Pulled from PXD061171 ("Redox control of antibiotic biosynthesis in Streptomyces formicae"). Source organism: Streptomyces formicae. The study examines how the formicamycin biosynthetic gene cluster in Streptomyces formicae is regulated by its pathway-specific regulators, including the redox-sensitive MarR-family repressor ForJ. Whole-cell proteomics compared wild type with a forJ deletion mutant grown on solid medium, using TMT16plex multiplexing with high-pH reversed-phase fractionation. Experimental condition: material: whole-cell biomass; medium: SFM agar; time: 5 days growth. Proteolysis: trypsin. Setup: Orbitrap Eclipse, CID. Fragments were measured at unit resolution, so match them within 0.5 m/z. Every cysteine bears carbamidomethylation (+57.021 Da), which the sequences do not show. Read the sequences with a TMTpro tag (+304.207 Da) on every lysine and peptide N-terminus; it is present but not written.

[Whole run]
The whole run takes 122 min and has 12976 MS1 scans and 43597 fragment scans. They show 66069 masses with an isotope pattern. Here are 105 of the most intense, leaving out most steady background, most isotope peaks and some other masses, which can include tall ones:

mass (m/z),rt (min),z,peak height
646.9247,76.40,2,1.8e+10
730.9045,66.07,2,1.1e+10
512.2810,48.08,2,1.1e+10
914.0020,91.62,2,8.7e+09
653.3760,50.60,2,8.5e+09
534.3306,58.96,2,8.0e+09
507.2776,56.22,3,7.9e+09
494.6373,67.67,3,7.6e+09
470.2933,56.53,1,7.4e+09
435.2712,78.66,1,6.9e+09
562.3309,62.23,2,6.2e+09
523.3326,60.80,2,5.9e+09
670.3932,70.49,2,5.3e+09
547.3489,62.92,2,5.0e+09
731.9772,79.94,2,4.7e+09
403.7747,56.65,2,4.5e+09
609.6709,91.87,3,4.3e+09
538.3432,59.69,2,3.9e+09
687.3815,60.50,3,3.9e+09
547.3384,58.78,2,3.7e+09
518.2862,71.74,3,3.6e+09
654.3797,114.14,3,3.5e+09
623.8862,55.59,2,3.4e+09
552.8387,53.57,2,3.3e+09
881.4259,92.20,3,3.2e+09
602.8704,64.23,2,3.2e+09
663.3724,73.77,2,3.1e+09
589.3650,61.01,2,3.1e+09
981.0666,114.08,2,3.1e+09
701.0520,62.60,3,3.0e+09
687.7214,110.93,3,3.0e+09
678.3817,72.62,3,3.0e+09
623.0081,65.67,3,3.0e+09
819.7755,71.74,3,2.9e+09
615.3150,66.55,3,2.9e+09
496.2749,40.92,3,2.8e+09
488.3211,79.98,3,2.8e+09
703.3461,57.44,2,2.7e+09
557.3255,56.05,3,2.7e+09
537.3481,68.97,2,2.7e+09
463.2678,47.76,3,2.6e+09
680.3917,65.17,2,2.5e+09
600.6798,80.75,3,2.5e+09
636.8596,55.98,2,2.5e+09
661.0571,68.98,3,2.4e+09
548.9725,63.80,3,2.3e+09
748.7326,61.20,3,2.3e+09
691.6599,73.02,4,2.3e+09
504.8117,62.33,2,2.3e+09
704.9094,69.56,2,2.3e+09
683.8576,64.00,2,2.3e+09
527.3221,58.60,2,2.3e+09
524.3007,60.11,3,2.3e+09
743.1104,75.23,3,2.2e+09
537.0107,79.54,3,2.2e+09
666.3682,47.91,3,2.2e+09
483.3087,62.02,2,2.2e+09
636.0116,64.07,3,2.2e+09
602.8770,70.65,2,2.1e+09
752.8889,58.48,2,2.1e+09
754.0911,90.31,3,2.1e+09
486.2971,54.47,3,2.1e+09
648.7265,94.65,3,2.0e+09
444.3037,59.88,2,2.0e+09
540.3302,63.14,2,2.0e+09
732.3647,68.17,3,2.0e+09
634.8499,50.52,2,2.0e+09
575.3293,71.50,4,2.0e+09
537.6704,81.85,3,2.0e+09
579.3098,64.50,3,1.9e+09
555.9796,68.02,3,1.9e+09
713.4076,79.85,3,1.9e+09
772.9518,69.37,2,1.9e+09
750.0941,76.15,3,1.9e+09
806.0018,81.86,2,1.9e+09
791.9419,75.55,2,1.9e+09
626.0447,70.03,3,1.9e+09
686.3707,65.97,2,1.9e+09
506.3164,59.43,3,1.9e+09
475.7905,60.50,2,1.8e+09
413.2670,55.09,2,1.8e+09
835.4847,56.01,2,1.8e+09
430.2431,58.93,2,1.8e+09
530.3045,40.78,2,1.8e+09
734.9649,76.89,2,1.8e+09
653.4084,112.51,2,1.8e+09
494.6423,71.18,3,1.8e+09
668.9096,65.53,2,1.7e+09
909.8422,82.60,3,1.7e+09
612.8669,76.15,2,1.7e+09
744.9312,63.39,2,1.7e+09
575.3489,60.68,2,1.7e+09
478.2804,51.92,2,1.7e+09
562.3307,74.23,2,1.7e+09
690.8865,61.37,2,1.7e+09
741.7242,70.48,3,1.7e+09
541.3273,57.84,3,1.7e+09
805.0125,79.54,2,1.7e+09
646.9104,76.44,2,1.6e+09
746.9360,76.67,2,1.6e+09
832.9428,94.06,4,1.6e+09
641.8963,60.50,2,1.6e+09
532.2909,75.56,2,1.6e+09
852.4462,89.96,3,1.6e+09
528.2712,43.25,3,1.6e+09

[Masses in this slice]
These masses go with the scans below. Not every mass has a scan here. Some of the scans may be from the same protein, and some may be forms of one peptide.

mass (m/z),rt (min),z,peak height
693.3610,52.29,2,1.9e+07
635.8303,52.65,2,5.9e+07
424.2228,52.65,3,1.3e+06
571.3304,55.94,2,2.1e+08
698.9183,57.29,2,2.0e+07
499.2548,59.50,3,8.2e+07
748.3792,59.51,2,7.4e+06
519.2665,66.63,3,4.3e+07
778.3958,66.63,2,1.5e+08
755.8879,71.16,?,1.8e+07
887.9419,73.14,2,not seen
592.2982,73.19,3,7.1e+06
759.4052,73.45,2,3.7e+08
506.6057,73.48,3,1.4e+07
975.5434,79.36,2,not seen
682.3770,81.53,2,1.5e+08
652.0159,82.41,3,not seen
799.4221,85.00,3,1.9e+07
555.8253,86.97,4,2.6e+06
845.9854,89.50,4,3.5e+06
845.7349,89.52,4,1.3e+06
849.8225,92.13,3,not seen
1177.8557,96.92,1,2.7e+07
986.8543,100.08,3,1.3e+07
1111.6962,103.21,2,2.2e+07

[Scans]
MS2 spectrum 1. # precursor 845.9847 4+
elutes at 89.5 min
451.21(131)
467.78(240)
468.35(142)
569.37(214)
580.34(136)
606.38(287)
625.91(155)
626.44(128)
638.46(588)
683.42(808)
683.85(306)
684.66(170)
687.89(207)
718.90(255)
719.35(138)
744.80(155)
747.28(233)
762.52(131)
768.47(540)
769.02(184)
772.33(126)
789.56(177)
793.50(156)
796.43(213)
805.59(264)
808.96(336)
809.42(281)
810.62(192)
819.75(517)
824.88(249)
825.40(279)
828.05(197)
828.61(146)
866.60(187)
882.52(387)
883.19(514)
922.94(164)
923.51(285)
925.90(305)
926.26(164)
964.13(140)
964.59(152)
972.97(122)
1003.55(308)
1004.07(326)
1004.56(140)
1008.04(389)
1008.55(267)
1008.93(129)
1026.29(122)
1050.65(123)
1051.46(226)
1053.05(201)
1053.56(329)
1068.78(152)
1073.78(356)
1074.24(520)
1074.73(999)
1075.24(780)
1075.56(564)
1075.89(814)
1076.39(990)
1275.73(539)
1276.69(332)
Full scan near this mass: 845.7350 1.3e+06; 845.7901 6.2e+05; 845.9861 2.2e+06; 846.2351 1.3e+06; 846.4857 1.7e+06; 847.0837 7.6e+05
ID: ADDVKLDAVLDLEVPEDEVVKR via the M+1 peak
ID confidence: confident, 99%
Protein: Adenylate kinase (adk, A0A291QEC6)
Peak identities:
  467.78 y5++
  569.37 b5++
  606.38 b3+
  625.91 b6++
  638.46 y8++
  683.42 b7++
  687.89 y9++
  718.90 b8++
  768.47 b9++
  805.59 y4+
  808.96 y11++
  866.60 y12++
  882.52 b11++
  923.51 y13++
  925.90 y19+++
  972.97 y14++
  1003.55 b13++
  1008.04 y15++
  1053.56 b14++
  1275.73 y8+
  1276.69 y8+ M+1

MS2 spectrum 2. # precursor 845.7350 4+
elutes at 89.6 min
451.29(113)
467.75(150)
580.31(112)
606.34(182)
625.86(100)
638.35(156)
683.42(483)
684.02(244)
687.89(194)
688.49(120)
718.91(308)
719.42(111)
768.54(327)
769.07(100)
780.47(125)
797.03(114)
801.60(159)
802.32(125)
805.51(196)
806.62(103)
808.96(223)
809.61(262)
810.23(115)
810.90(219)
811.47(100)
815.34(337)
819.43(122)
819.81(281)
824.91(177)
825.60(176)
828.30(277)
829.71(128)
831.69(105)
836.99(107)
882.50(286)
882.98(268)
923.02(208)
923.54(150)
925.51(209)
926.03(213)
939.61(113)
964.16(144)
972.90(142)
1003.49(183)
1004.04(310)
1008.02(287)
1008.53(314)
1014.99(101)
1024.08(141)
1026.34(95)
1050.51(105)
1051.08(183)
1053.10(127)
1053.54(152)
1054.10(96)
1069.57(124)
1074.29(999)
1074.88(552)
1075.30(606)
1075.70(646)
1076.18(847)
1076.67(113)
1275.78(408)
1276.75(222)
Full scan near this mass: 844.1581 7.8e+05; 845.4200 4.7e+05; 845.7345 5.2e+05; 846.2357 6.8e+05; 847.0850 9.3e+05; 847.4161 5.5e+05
ID: ADDVKLDAVLDLEVPEDEVVKR
ID confidence: confident, 99%
Protein: Adenylate kinase (adk, A0A291QEC6)
Peak identities:
  606.34 b3+
  625.86 b6++
  683.42 b7++
  718.91 b8++
  768.54 b9++
  805.51 y4+
  806.62 y4+ M+1
  808.96 y11++
  882.50 b11++
  923.02 y13++
  972.90 y14++
  1004.04 b13++
  1008.53 y15++
  1053.10 b14++
  1275.78 y8+
  1276.75 y8+ M+1

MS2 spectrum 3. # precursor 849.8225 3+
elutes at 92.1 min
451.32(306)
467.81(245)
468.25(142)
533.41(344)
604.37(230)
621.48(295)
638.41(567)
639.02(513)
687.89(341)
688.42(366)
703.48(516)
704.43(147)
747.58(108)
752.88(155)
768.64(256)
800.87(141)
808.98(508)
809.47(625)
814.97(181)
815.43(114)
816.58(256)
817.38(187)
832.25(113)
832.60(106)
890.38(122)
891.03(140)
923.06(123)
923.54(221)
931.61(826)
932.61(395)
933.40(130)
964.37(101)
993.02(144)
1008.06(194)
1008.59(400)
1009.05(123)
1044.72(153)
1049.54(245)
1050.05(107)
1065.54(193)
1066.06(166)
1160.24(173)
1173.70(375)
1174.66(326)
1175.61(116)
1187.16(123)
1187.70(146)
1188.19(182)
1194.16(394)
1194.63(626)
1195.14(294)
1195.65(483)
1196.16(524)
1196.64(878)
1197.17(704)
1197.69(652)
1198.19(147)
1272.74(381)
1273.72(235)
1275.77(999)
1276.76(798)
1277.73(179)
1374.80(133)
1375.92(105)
Against scan 2, this peptide measures about 832.47 Da lighter. Shared peaks include scan 2's y8+, y11++, y13++ and y15++.
ID: LDAVLDLEVPEDEVVKR
ID confidence: confident, 99%
Protein: Adenylate kinase (adk, A0A291QEC6)
Peak identities:
  467.81 y5++
  533.41 b2+
  604.37 b3+
  638.41 y8++
  687.89 y9++
  703.48 b4+
  704.43 b4+ M+1
  752.88 y10++
  808.98 y11++
  816.58 b5+
  923.06 y13++
  931.61 b6+
  932.61 b6+ M+1
  1008.06 y15++
  1044.72 b7+
  1049.54 y6+
  1065.54 y16++
  1173.70 b8+
  1174.66 b8+ M+1
  1187.16 b16++
  1272.74 b9+
  1273.72 b9+ M+1
  1275.77 y8+
  1276.76 y8+ M+1
  1374.80 y9+
  1375.92 y9+ M+1

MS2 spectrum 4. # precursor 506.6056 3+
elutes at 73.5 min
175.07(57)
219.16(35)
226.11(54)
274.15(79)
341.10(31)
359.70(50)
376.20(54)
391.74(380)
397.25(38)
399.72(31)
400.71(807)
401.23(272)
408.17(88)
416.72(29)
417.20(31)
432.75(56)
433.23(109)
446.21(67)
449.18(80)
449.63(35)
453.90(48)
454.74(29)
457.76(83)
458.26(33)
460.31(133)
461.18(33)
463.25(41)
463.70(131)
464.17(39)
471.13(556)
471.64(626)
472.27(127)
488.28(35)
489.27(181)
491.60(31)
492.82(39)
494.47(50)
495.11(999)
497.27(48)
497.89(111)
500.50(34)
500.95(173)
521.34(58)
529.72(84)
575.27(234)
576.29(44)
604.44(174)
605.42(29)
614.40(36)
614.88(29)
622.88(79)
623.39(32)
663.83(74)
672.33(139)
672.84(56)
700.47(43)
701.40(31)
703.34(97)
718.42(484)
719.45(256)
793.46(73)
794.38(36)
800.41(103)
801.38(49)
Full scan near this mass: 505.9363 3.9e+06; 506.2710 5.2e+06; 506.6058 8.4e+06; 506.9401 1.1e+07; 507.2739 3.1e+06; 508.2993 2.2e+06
ID: ALDNPQDWVR
ID confidence: confident, 99%
Protein: TIR domain-containing protein (KY5_1256, A0A291Q477)
Peak identities:
  175.07 y1+
  274.15 y2+
  376.20 b1+
  391.74 y6-H2O++
  400.71 y6++
  408.17 b5++
  457.76 y7++
  460.31 y3+
  461.18 y3+ M+1
  489.27 b2+
  500.95 precursor-H2O+++
  529.72 b7++
  575.27 y4+
  604.44 b3+
  605.42 b3+ M+1
  672.33 b9++
  703.34 y5+
  718.42 b4+
  719.45 b4+ M+1
  800.41 y6+
  801.38 y6+ M+1

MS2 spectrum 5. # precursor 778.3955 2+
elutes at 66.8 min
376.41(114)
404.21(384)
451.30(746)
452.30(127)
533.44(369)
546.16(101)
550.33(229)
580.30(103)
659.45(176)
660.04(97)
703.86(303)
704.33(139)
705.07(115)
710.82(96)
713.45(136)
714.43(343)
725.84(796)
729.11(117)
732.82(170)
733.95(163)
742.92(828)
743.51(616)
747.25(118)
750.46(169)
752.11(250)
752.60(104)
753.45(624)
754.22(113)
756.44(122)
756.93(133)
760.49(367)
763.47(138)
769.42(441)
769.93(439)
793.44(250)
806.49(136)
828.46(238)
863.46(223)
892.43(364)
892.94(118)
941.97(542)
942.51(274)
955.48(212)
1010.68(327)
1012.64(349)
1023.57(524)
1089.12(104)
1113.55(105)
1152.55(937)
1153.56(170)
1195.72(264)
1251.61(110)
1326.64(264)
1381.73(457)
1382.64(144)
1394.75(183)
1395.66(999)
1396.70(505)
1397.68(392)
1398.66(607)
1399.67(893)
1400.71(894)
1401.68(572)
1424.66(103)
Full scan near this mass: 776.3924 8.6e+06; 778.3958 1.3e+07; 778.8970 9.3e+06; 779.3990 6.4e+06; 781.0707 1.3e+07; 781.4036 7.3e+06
ID: VEGCLFGQGER
ID confidence: confident, 99%
Protein: 2-isopropylmalate synthase (leuA, A0A291Q7F8)
Peak identities:
  376.41 a1+
  533.44 b2+
  750.46 b4+
  769.42 precursor-H2O++
  806.49 y7+
  863.46 b5+
  1010.68 b6+
  1023.57 y9+
  1152.55 y10+
  1153.56 y10+ M+1
  1195.72 b8+
  1381.73 b10+
  1382.64 b10+ M+1

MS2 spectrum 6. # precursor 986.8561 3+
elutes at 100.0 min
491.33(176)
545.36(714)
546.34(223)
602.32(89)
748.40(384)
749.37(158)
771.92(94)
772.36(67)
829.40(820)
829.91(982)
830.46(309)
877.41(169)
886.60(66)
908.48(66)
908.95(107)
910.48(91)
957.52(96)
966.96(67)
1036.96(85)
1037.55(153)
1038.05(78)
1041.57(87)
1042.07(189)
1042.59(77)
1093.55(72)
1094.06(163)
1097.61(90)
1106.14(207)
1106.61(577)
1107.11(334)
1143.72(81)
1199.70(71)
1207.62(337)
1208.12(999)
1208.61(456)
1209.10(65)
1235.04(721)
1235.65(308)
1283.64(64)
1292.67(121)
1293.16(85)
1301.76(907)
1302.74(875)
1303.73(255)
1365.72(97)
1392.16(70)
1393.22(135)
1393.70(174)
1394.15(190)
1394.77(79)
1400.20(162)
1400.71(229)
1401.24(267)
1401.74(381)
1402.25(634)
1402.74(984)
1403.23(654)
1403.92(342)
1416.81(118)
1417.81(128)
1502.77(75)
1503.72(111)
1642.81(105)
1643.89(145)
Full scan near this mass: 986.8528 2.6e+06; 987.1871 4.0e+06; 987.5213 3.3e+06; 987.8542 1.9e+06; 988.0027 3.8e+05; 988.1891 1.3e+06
ID: ADAADELGRLPEDSAWALLDTGIVR
ID confidence: confident, 99%
Protein: Pigment protein (KY5_8117, A0A291QNQ0)
Peak identities:
  491.33 b2+
  545.36 y5+
  546.34 y5+ M+1
  602.32 b9++
  748.40 b5+
  749.37 b5+ M+1
  771.92 b12++
  829.91 b13++
  877.41 b6+
  886.60 y8+
  908.95 b15++
  957.52 y9+
  1036.96 b17++
  1041.57 y19++
  1093.55 b18++
  1106.14 y20++
  1143.72 y10+
  1207.62 b20++
  1235.04 y23++
  1301.76 y12+
  1302.74 y12+ M+1
  1393.22 b24++
  1416.81 y13+
  1417.81 y13+ M+1
  1642.81 y15+

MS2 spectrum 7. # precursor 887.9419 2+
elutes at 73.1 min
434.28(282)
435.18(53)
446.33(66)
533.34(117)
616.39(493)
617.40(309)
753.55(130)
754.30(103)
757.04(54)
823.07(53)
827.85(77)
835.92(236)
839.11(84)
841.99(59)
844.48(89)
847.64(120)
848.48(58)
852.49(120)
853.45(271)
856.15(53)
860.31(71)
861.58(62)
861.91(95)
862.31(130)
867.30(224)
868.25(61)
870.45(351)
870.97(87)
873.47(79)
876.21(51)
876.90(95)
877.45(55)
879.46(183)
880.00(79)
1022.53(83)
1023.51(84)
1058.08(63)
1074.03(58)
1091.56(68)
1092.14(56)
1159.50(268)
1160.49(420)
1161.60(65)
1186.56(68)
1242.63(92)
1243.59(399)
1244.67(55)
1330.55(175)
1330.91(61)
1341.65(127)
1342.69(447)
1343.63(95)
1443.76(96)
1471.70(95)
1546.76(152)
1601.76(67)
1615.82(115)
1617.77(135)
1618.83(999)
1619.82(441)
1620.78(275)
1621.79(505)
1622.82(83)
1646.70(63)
ID: EVGYMCDAVLSAR
ID confidence: probable, 90%
Protein: TIR domain-containing protein (KY5_1256, A0A291Q477)
Peak identities:
  434.28 b1+
  435.18 b1+ M+1
  446.33 y4+
  533.34 b2+
  616.39 y6+
  753.55 b4+
  873.47 y8-H2O+
  1022.53 y9+
  1159.50 b7+
  1242.63 y11+
  1341.65 y12+

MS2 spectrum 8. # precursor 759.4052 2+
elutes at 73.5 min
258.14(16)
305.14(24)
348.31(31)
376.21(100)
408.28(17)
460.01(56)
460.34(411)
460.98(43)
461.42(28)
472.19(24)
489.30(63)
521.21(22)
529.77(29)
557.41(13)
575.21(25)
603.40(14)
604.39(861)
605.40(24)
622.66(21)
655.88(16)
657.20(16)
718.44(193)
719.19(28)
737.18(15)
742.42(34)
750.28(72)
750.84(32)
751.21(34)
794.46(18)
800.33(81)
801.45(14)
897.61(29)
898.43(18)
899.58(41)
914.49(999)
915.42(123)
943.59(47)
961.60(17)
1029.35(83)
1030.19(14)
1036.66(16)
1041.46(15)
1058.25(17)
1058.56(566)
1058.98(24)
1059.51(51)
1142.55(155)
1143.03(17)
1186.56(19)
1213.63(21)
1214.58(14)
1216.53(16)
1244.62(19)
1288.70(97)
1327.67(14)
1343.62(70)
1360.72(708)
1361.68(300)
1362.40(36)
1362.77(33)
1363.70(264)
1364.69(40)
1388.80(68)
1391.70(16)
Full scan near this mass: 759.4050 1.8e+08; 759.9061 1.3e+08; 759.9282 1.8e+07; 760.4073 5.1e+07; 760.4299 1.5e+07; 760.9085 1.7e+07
Same neutral mass as scan 4, at another charge and at about the same time. The peaks in common include that scan's b1+, b2+, b3+, b4+, y3+, y4+ and y6+.
ID: ALDNPQDWVR
ID confidence: confident, 99%
Protein: TIR domain-containing protein (KY5_1256, A0A291Q477)
Peak identities:
  348.31 a1+
  376.21 b1+
  460.34 y3+
  489.30 b2+
  575.21 y4+
  604.39 b3+
  605.40 b3+ M+1
  718.44 b4+
  800.33 y6+
  801.45 y6+ M+1
  914.49 y7+
  915.42 y7+ M+1
  943.59 b6+
  1029.35 y8+
  1030.19 y8+ M+1
  1058.56 b7+
  1142.55 y9+
  1244.62 b8+
  1343.62 b9+

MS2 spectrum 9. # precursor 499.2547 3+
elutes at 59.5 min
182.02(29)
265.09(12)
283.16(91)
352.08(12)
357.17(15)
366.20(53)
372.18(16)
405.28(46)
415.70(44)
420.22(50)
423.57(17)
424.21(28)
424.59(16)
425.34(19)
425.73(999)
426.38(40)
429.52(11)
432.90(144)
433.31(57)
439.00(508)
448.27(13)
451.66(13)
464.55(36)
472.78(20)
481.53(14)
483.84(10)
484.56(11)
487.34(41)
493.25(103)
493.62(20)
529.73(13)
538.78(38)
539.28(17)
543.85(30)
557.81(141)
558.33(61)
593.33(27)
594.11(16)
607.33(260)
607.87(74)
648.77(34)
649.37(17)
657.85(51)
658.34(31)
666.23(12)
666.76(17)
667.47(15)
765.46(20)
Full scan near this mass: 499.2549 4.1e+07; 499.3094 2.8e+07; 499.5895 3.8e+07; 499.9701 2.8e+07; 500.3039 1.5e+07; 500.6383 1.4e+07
ID: DSSHVFHVTY
ID confidence: confident, 99%
Protein: Adenylate kinase (adk, A0A291QEC6)
Peak identities:
  182.02 y1+
  283.16 y2+
  415.70 b5++
  420.22 b1+
  432.90 b9-H2O+++
  439.00 b9+++
  493.25 precursor-H2O+++
  538.78 y9++
  557.81 b7++
  607.33 b8++
  657.85 b9++
  765.46 y6+

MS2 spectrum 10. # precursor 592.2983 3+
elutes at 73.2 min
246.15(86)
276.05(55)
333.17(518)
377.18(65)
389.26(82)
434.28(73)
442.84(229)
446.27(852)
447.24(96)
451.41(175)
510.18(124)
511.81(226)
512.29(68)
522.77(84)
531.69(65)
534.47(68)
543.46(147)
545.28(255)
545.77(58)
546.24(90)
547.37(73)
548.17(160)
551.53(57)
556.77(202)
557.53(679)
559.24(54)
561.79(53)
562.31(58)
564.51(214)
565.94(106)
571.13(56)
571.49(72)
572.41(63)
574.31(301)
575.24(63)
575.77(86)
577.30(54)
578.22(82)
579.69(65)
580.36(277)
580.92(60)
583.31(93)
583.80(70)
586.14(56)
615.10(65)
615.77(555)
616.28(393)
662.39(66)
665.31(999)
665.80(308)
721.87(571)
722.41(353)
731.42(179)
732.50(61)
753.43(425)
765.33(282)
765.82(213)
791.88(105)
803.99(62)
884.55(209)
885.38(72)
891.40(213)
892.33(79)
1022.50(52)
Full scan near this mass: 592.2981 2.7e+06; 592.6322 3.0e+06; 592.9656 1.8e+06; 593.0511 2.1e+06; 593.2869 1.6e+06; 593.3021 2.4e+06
The same neutral mass as scan 7, at another charge and at about the same time. The peaks in common include that scan's b1+, b4+, y4+ and y9+.
ID: EVGYMCDAVLSAR
ID confidence: confident, 99%
Protein: TIR domain-containing protein (KY5_1256, A0A291Q477)
Peak identities:
  246.15 y2+
  333.17 y3+
  434.28 b1+
  442.84 b5++
  446.27 y4+
  447.24 y4+ M+1
  511.81 y9++
  522.77 b6++
  545.28 y5+
  562.31 a3+
  580.36 b7++
  615.77 b8++
  662.39 y12-H2O++
  665.31 b9++
  721.87 b10++
  731.42 y7+
  732.50 y7+ M+1
  753.43 b4+
  765.33 b11++
  791.88 b12-H2O++
  884.55 b5+
  885.38 b5+ M+1
  891.40 y8+
  892.33 y8+ M+1
  1022.50 y9+

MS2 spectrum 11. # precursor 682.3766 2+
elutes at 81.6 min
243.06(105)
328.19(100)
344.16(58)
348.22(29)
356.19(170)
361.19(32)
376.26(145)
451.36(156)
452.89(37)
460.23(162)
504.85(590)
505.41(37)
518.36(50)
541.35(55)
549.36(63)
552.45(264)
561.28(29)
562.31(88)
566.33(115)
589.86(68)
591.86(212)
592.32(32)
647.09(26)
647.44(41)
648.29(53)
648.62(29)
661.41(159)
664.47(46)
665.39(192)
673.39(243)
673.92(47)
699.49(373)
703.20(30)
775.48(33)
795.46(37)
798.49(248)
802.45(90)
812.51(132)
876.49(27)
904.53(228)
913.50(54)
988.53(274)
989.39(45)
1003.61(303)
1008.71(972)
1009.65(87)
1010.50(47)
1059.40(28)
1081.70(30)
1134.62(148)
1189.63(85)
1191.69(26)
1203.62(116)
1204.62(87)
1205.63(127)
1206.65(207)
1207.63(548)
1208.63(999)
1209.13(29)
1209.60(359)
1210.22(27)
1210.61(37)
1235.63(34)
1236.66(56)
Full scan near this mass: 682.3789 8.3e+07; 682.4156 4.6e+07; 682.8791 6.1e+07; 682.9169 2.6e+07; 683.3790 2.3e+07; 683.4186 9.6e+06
ID: AWVNEVWR
ID confidence: confident, 99%
Protein: Pigment protein (KY5_8117, A0A291QNQ0)
Peak identities:
  344.16 y2-NH3+
  348.22 a1+
  361.19 y2+
  376.26 b1+
  460.23 y3+
  562.31 b2+
  661.41 b3+
  673.39 precursor-H2O++
  775.48 b4+
  802.45 y6+
  876.49 a5+
  904.53 b5+
  988.53 y7+
  989.39 y7+ M+1
  1003.61 b6+
  1189.63 b7+

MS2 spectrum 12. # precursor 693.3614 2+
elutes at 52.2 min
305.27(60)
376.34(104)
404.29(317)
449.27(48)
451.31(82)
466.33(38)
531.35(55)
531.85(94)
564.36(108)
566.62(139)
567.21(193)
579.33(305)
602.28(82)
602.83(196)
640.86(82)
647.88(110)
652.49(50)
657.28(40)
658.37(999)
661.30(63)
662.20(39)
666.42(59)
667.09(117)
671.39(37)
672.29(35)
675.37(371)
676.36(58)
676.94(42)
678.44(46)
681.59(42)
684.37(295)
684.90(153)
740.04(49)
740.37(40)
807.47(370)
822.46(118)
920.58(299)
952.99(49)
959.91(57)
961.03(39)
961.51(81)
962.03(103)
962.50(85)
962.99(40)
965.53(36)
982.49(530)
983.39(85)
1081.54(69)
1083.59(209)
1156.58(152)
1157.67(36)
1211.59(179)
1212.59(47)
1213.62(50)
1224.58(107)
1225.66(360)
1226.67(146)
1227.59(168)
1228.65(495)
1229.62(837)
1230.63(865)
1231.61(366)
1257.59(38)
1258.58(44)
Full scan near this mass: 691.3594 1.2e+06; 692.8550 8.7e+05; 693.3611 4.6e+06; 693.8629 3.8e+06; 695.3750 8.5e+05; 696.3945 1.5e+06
ID: VCGGELYQR
ID confidence: confident, 99%
Protein: Adenylate kinase (adk, A0A291QEC6)
Peak identities:
  376.34 a1+
  404.29 b1+
  449.27 y3-NH3+
  466.33 y3+
  564.36 b2+
  579.33 y4+
  678.44 b4+
  684.37 precursor-H2O++
  807.47 b5+
  822.46 y7+
  920.58 b6+
  965.53 y8-NH3+
  982.49 y8+
  983.39 y8+ M+1
  1083.59 b7+
  1211.59 b8+
  1212.59 b8+ M+1

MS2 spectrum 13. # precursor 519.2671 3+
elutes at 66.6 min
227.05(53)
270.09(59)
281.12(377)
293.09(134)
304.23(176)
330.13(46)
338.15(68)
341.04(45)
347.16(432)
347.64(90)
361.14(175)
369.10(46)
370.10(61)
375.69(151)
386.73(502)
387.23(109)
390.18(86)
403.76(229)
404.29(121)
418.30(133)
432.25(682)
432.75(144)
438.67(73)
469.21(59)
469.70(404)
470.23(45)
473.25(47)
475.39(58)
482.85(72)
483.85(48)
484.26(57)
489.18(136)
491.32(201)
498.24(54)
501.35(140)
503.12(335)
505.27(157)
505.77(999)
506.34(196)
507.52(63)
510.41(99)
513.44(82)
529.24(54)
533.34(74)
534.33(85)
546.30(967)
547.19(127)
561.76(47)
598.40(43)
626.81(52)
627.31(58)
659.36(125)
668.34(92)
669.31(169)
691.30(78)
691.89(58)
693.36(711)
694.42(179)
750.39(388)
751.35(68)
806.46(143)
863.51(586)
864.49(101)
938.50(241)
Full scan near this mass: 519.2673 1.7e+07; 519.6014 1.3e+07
The same neutral mass as scan 5, at another charge and at about the same time. Shared peaks include scan 5's b2+, b4+, b5+ and y7+.
ID: VEGCLFGQGER
ID confidence: confident, 99%
Protein: 2-isopropylmalate synthase (leuA, A0A291Q7F8)
Peak identities:
  304.23 y2+
  338.15 y6-H2O++
  347.16 y6++
  361.14 y3+
  403.76 y7++
  404.29 b1+
  432.25 b5++
  489.18 y4+
  505.77 b6++
  513.44 precursor-H2O+++
  529.24 y5-NH3+
  533.34 b2+
  534.33 b7++
  546.30 y5+
  547.19 y5+ M+1
  598.40 b8++
  626.81 b9++
  691.30 b10++
  693.36 y6+
  694.42 y6+ M+1
  750.39 b4+
  751.35 b4+ M+1
  806.46 y7+
  863.51 b5+
  864.49 b5+ M+1

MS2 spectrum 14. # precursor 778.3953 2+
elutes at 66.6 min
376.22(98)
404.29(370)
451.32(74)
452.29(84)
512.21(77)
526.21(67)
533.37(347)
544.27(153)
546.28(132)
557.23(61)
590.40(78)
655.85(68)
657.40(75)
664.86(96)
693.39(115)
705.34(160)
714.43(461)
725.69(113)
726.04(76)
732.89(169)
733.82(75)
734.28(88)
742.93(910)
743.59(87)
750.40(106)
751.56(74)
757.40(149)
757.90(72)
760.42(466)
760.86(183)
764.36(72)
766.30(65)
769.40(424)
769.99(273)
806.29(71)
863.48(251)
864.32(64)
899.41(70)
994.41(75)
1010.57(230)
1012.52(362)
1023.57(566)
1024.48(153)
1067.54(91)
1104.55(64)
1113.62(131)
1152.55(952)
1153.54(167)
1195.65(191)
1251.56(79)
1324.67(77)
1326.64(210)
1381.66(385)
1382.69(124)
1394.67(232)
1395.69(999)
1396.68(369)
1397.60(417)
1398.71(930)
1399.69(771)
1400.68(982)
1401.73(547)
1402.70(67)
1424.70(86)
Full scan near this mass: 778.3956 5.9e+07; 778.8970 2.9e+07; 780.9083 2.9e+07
The same precursor as scan 5 and at about the same time. Shared peaks include that scan's b2+, b4+, b5+, b6+, b8+, b10+, y9+ and y10+.
ID: VEGCLFGQGER
ID confidence: confident, 99%
Protein: 2-isopropylmalate synthase (leuA, A0A291Q7F8)
Peak identities:
  376.22 a1+
  404.29 b1+
  512.21 y9++
  533.37 b2+
  546.28 y5+
  590.40 b3+
  693.39 y6+
  750.40 b4+
  769.40 precursor-H2O++
  863.48 b5+
  864.32 b5+ M+1
  1010.57 b6+
  1023.57 y9+
  1024.48 y9+ M+1
  1067.54 b7+
  1152.55 y10+
  1153.54 y10+ M+1
  1195.65 b8+
  1381.66 b10+
  1382.69 b10+ M+1

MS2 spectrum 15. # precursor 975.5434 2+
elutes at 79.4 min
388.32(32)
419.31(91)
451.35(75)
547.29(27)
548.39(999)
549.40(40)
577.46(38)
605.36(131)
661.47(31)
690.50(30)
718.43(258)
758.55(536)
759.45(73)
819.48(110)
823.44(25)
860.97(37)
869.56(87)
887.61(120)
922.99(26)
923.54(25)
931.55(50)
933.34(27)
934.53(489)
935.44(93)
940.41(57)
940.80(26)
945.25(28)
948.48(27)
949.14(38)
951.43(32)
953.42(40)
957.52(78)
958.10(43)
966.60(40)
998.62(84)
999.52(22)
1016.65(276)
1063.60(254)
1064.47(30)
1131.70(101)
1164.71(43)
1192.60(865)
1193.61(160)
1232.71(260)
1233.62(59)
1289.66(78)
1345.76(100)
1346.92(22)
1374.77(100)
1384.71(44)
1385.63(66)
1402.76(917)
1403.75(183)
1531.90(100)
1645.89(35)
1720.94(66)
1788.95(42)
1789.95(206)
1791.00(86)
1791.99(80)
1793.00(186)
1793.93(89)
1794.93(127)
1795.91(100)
ID: NWITDEEPLPK
ID confidence: confident, 99%
Protein: Mini-circle protein (KY5_7687c, A0A291QMQ2)
Peak identities:
  419.31 b1+
  451.35 y1+
  548.39 y2+
  549.40 y2+ M+1
  577.46 a2+
  605.36 b2+
  661.47 y3+
  690.50 a3+
  718.43 b3+
  758.55 y4+
  759.45 y4+ M+1
  819.48 b4+
  869.56 y5-H2O+
  887.61 y5+
  934.53 b5+
  935.44 b5+ M+1
  966.60 precursor-H2O++
  998.62 y6-H2O+
  1016.65 y6+
  1063.60 b6+
  1064.47 b6+ M+1
  1131.70 y7+
  1164.71 a7+
  1192.60 b7+
  1193.61 b7+ M+1
  1232.71 y8+
  1233.62 y8+ M+1
  1289.66 b8+
  1345.76 y9+
  1346.92 y9+ M+1
  1374.77 a9+
  1384.71 b9-H2O+
  1402.76 b9+
  1403.75 b9+ M+1
  1531.90 y10+

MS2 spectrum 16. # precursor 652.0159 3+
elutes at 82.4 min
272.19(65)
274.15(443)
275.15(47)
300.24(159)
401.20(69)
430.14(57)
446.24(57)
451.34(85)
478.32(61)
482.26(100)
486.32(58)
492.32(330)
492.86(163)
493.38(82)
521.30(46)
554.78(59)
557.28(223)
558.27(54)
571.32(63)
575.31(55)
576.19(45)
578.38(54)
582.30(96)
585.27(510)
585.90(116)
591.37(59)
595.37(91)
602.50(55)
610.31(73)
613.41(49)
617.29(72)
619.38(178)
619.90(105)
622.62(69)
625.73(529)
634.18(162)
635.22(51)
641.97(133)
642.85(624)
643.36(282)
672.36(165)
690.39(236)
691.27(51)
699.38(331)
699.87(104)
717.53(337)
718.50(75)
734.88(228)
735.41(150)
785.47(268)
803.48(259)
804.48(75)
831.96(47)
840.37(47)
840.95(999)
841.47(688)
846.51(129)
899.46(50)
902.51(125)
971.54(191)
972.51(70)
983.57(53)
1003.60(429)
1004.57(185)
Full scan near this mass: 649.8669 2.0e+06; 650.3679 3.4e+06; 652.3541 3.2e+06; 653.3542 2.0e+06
ID: ALIDEHWLDAPDVR
ID confidence: confident, 99%
Protein: TIR domain-containing protein (KY5_1256, A0A291Q477)
Peak identities:
  274.15 y2+
  492.32 b6++
  554.78 y9++
  557.28 y5+
  558.27 y5+ M+1
  585.27 b7++
  602.50 b3+
  619.38 y10++
  641.97 b8++
  672.36 y6+
  690.39 b9-H2O++
  699.38 b9++
  717.53 b4+
  718.50 b4+ M+1
  734.88 b10++
  785.47 y7+
  831.96 b12-H2O++
  840.95 b12++
  846.51 b5+
  971.54 y8+
  972.51 y8+ M+1
  983.57 b6+

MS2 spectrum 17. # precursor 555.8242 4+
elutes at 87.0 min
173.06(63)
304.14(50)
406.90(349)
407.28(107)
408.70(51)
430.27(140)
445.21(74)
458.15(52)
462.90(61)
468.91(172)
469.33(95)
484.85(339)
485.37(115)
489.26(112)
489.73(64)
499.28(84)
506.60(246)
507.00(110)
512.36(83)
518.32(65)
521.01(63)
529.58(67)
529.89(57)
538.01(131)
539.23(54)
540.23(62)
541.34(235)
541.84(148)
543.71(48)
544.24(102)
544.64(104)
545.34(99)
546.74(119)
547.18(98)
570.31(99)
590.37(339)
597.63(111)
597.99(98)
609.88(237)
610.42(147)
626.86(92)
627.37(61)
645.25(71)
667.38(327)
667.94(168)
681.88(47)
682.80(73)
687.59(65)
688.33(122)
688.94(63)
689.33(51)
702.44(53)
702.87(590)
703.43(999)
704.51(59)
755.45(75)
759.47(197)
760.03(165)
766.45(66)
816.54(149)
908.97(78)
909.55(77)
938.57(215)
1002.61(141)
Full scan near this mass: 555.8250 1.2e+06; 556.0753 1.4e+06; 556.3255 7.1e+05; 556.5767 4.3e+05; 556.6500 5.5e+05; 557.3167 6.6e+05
ID: VGELLADHLGRPLDAALR
ID confidence: confident, 99%
Protein: Transcriptional regulator, TetR family (KY5_1580c, A0A291Q4Y7)
Peak identities:
  406.90 y11+++
  430.27 y4+
  484.85 y9++
  541.34 y10++
  544.64 y15+++
  545.34 y5+
  570.31 b8++
  590.37 b3+
  597.99 b14+++
  609.88 y11++
  626.86 b9++
  667.38 y12++
  702.87 y13++
  703.43 b4+
  704.51 b4+ M+1
  755.45 y7+
  759.47 y14++
  816.54 b5+
  908.97 y17++
  1002.61 b7+

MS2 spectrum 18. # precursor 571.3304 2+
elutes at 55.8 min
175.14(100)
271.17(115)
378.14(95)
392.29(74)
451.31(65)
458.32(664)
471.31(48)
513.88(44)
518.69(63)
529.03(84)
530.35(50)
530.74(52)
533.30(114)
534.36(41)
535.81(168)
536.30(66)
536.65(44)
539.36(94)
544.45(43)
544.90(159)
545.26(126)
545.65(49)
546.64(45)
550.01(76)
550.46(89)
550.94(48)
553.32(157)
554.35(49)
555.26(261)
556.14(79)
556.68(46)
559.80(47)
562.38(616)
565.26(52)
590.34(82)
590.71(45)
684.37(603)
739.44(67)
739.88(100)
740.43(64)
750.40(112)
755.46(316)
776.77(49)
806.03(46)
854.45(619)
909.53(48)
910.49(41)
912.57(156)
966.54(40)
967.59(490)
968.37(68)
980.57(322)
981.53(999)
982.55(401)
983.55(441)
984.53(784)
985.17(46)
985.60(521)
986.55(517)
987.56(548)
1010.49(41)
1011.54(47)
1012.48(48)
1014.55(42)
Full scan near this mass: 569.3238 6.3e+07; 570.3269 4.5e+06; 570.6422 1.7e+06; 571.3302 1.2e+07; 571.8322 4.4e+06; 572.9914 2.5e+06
ID: SYEAVIR
ID confidence: confident, 98%
Protein: 2-isopropylmalate synthase (leuA, A0A291Q7F8)
Peak identities:
  175.14 y1+
  271.17 y2-NH3+
  392.29 b1+
  458.32 y4+
  555.26 b2+
  556.14 b2+ M+1
  562.38 precursor-H2O++
  684.37 b3+
  750.40 y6+
  755.46 b4+
  854.45 b5+
  967.59 b6+

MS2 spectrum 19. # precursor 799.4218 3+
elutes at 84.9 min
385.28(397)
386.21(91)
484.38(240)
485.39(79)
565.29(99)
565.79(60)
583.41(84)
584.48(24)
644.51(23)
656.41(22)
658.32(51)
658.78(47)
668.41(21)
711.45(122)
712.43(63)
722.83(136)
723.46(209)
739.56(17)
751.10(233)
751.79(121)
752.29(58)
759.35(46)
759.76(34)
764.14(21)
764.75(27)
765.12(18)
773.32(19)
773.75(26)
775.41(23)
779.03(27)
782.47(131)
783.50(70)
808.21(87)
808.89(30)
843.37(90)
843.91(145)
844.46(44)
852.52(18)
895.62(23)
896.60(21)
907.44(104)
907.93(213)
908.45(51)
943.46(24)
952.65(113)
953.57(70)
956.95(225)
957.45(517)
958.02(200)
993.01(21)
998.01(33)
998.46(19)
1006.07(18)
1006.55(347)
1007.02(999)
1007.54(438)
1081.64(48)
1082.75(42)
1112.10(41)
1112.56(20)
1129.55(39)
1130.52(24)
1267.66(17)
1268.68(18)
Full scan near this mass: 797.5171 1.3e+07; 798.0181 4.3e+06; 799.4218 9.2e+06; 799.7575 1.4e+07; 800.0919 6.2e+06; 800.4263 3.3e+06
ID: HDVTDEQWEGLAQVVPLR
ID confidence: confident, 99%
Protein: Cell division protein SepF (KY5_6092, A0A291QH20)
Peak identities:
  385.28 y3+
  386.21 y3+ M+1
  484.38 y4+
  485.39 y4+ M+1
  565.29 b7++
  583.41 y5+
  584.48 y5+ M+1
  656.41 b3+
  658.32 b8++
  711.45 y6+
  712.43 y6+ M+1
  722.83 b9++
  751.79 b10++
  782.47 y7+
  783.50 y7+ M+1
  808.21 b11++
  843.37 b12++
  895.62 y8+
  907.93 b13++
  952.65 y9+
  953.57 y9+ M+1
  957.45 b14++
  1006.55 b15++
  1081.64 y10+
  1082.75 y10+ M+1
  1112.56 b7-NH3+
  1129.55 b7+
  1130.52 b7+ M+1
  1267.66 y11+

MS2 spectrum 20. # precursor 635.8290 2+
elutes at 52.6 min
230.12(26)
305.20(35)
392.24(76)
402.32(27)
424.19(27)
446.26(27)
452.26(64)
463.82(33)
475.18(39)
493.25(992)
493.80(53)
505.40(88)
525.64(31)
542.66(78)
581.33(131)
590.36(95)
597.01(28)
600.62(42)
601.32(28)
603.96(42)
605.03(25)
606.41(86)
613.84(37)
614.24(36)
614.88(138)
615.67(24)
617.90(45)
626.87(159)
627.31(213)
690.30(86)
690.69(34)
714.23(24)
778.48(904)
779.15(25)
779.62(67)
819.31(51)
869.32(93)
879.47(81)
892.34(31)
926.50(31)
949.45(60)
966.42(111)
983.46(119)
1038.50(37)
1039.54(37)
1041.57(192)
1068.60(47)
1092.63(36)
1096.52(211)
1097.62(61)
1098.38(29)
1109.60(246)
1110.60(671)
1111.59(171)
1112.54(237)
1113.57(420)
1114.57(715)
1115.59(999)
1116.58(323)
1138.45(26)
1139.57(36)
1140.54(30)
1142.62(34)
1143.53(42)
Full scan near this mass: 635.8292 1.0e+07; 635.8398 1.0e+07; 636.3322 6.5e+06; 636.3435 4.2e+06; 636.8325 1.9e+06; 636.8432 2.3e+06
ID: FECQGGIR
ID confidence: probable, 90%
Protein: Putative membrane-associated oxidoreductase (KY5_2033, A0A291Q5N6)
Peak identities:
  402.32 y4+
  424.19 a1+
  452.26 b1+
  581.33 b2+
  626.87 precursor-H2O++
  690.30 y6+
  819.31 y7+
  869.32 b4+
  926.50 b5+
  966.42 b6-NH3+
  983.46 b6+
  1096.52 b7+
  1097.62 b7+ M+1

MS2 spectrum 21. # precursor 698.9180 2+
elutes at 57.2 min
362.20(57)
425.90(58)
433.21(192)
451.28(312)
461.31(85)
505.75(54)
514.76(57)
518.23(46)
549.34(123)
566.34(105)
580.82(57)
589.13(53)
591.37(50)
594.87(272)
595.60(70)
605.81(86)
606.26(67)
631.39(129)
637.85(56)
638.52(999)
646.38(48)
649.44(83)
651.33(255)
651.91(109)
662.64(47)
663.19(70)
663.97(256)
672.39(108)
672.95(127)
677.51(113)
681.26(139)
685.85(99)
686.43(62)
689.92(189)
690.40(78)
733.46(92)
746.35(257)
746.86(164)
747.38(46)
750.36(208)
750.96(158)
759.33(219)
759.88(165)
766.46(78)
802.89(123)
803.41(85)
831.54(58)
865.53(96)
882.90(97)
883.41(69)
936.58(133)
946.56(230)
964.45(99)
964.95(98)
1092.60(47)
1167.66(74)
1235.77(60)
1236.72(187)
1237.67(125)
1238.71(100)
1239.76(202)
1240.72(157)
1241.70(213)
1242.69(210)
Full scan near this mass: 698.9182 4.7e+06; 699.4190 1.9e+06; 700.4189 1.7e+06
ID: GVGLAEDK
ID confidence: confident, 99%
Protein: Putative dehydrogenase (KY5_5404, A0A291QFN7)
Peak identities:
  362.20 b1+
  433.21 a2+ or y1-H2O+
  451.28 y1+
  461.31 b2+
  549.34 y2-NH3+
  566.34 y2+
  631.39 b4+
  689.92 precursor-H2O++
  766.46 y4+
  831.54 b6+
  936.58 y6+
  946.56 b7+

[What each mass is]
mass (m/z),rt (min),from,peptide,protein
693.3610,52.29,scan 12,VCGGELYQR,adk
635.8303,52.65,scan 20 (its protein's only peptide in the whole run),FECQGGIR,Putative membrane-associated oxidoreductase (A0A291Q5N6) (rests on one peptide)
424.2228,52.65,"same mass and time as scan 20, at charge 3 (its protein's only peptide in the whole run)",FECQGGIR,Putative membrane-associated oxidoreductase (A0A291Q5N6) (rests on one peptide)
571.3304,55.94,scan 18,SYEAVIR,leuA
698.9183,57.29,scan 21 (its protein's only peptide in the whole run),GVGLAEDK,Putative dehydrogenase (A0A291QFN7) (rests on one peptide)
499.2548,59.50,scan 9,DSSHVFHVTY,adk
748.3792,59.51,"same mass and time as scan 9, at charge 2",DSSHVFHVTY,adk
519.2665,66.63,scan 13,VEGCLFGQGER,leuA
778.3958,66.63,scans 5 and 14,VEGCLFGQGER,leuA
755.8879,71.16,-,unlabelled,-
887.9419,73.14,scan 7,EVGYMCDAVLSAR,TIR domain-containing protein (A0A291Q477)
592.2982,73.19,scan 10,EVGYMCDAVLSAR,TIR domain-containing protein (A0A291Q477)
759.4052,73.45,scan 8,ALDNPQDWVR,TIR domain-containing protein (A0A291Q477)
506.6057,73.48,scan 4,ALDNPQDWVR,TIR domain-containing protein (A0A291Q477)
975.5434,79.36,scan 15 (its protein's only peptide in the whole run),NWITDEEPLPK,Mini-circle protein (A0A291QMQ2) (rests on one peptide)
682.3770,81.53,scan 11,AWVNEVWR,Pigment protein (A0A291QNQ0)
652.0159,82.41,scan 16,ALIDEHWLDAPDVR,TIR domain-containing protein (A0A291Q477)
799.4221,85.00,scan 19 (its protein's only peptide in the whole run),HDVTDEQWEGLAQVVPLR,Cell division protein SepF (A0A291QH20) (rests on one peptide)
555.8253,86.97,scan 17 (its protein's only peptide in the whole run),VGELLADHLGRPLDAALR,"Transcriptional regulator, TetR family (A0A291Q4Y7) (rests on one peptide)"
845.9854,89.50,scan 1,ADDVKLDAVLDLEVPEDEVVKR via the M+1 peak,adk
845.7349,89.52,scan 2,ADDVKLDAVLDLEVPEDEVVKR,adk
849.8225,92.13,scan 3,LDAVLDLEVPEDEVVKR,adk
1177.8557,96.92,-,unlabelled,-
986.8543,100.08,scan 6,ADAADELGRLPEDSAWALLDTGIVR,Pigment protein (A0A291QNQ0)
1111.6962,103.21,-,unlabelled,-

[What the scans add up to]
- Scans 1, 2, 3, 9 and 12: 4 peptides of Adenylate kinase (adk, A0A291QEC6). These scans cover residues 102-123, 133-142 and 153-161 of its 217 residues.
- Scans 4, 7, 8, 10 and 16: 3 peptides of TIR domain-containing protein (KY5_1256, A0A291Q477). These scans cover residues 15-27, 62-75 and 81-90 of its 250 residues.
- Scans 5, 13, 14 and 18: 2 peptides of 2-isopropylmalate synthase (leuA, A0A291Q7F8). These scans cover residues 276-286 and 389-395 of its 573 residues.
- Scans 6 and 11: 2 peptides of Pigment protein (KY5_8117, A0A291QNQ0). These scans cover residues 31-55 and 290-297 of its 392 residues.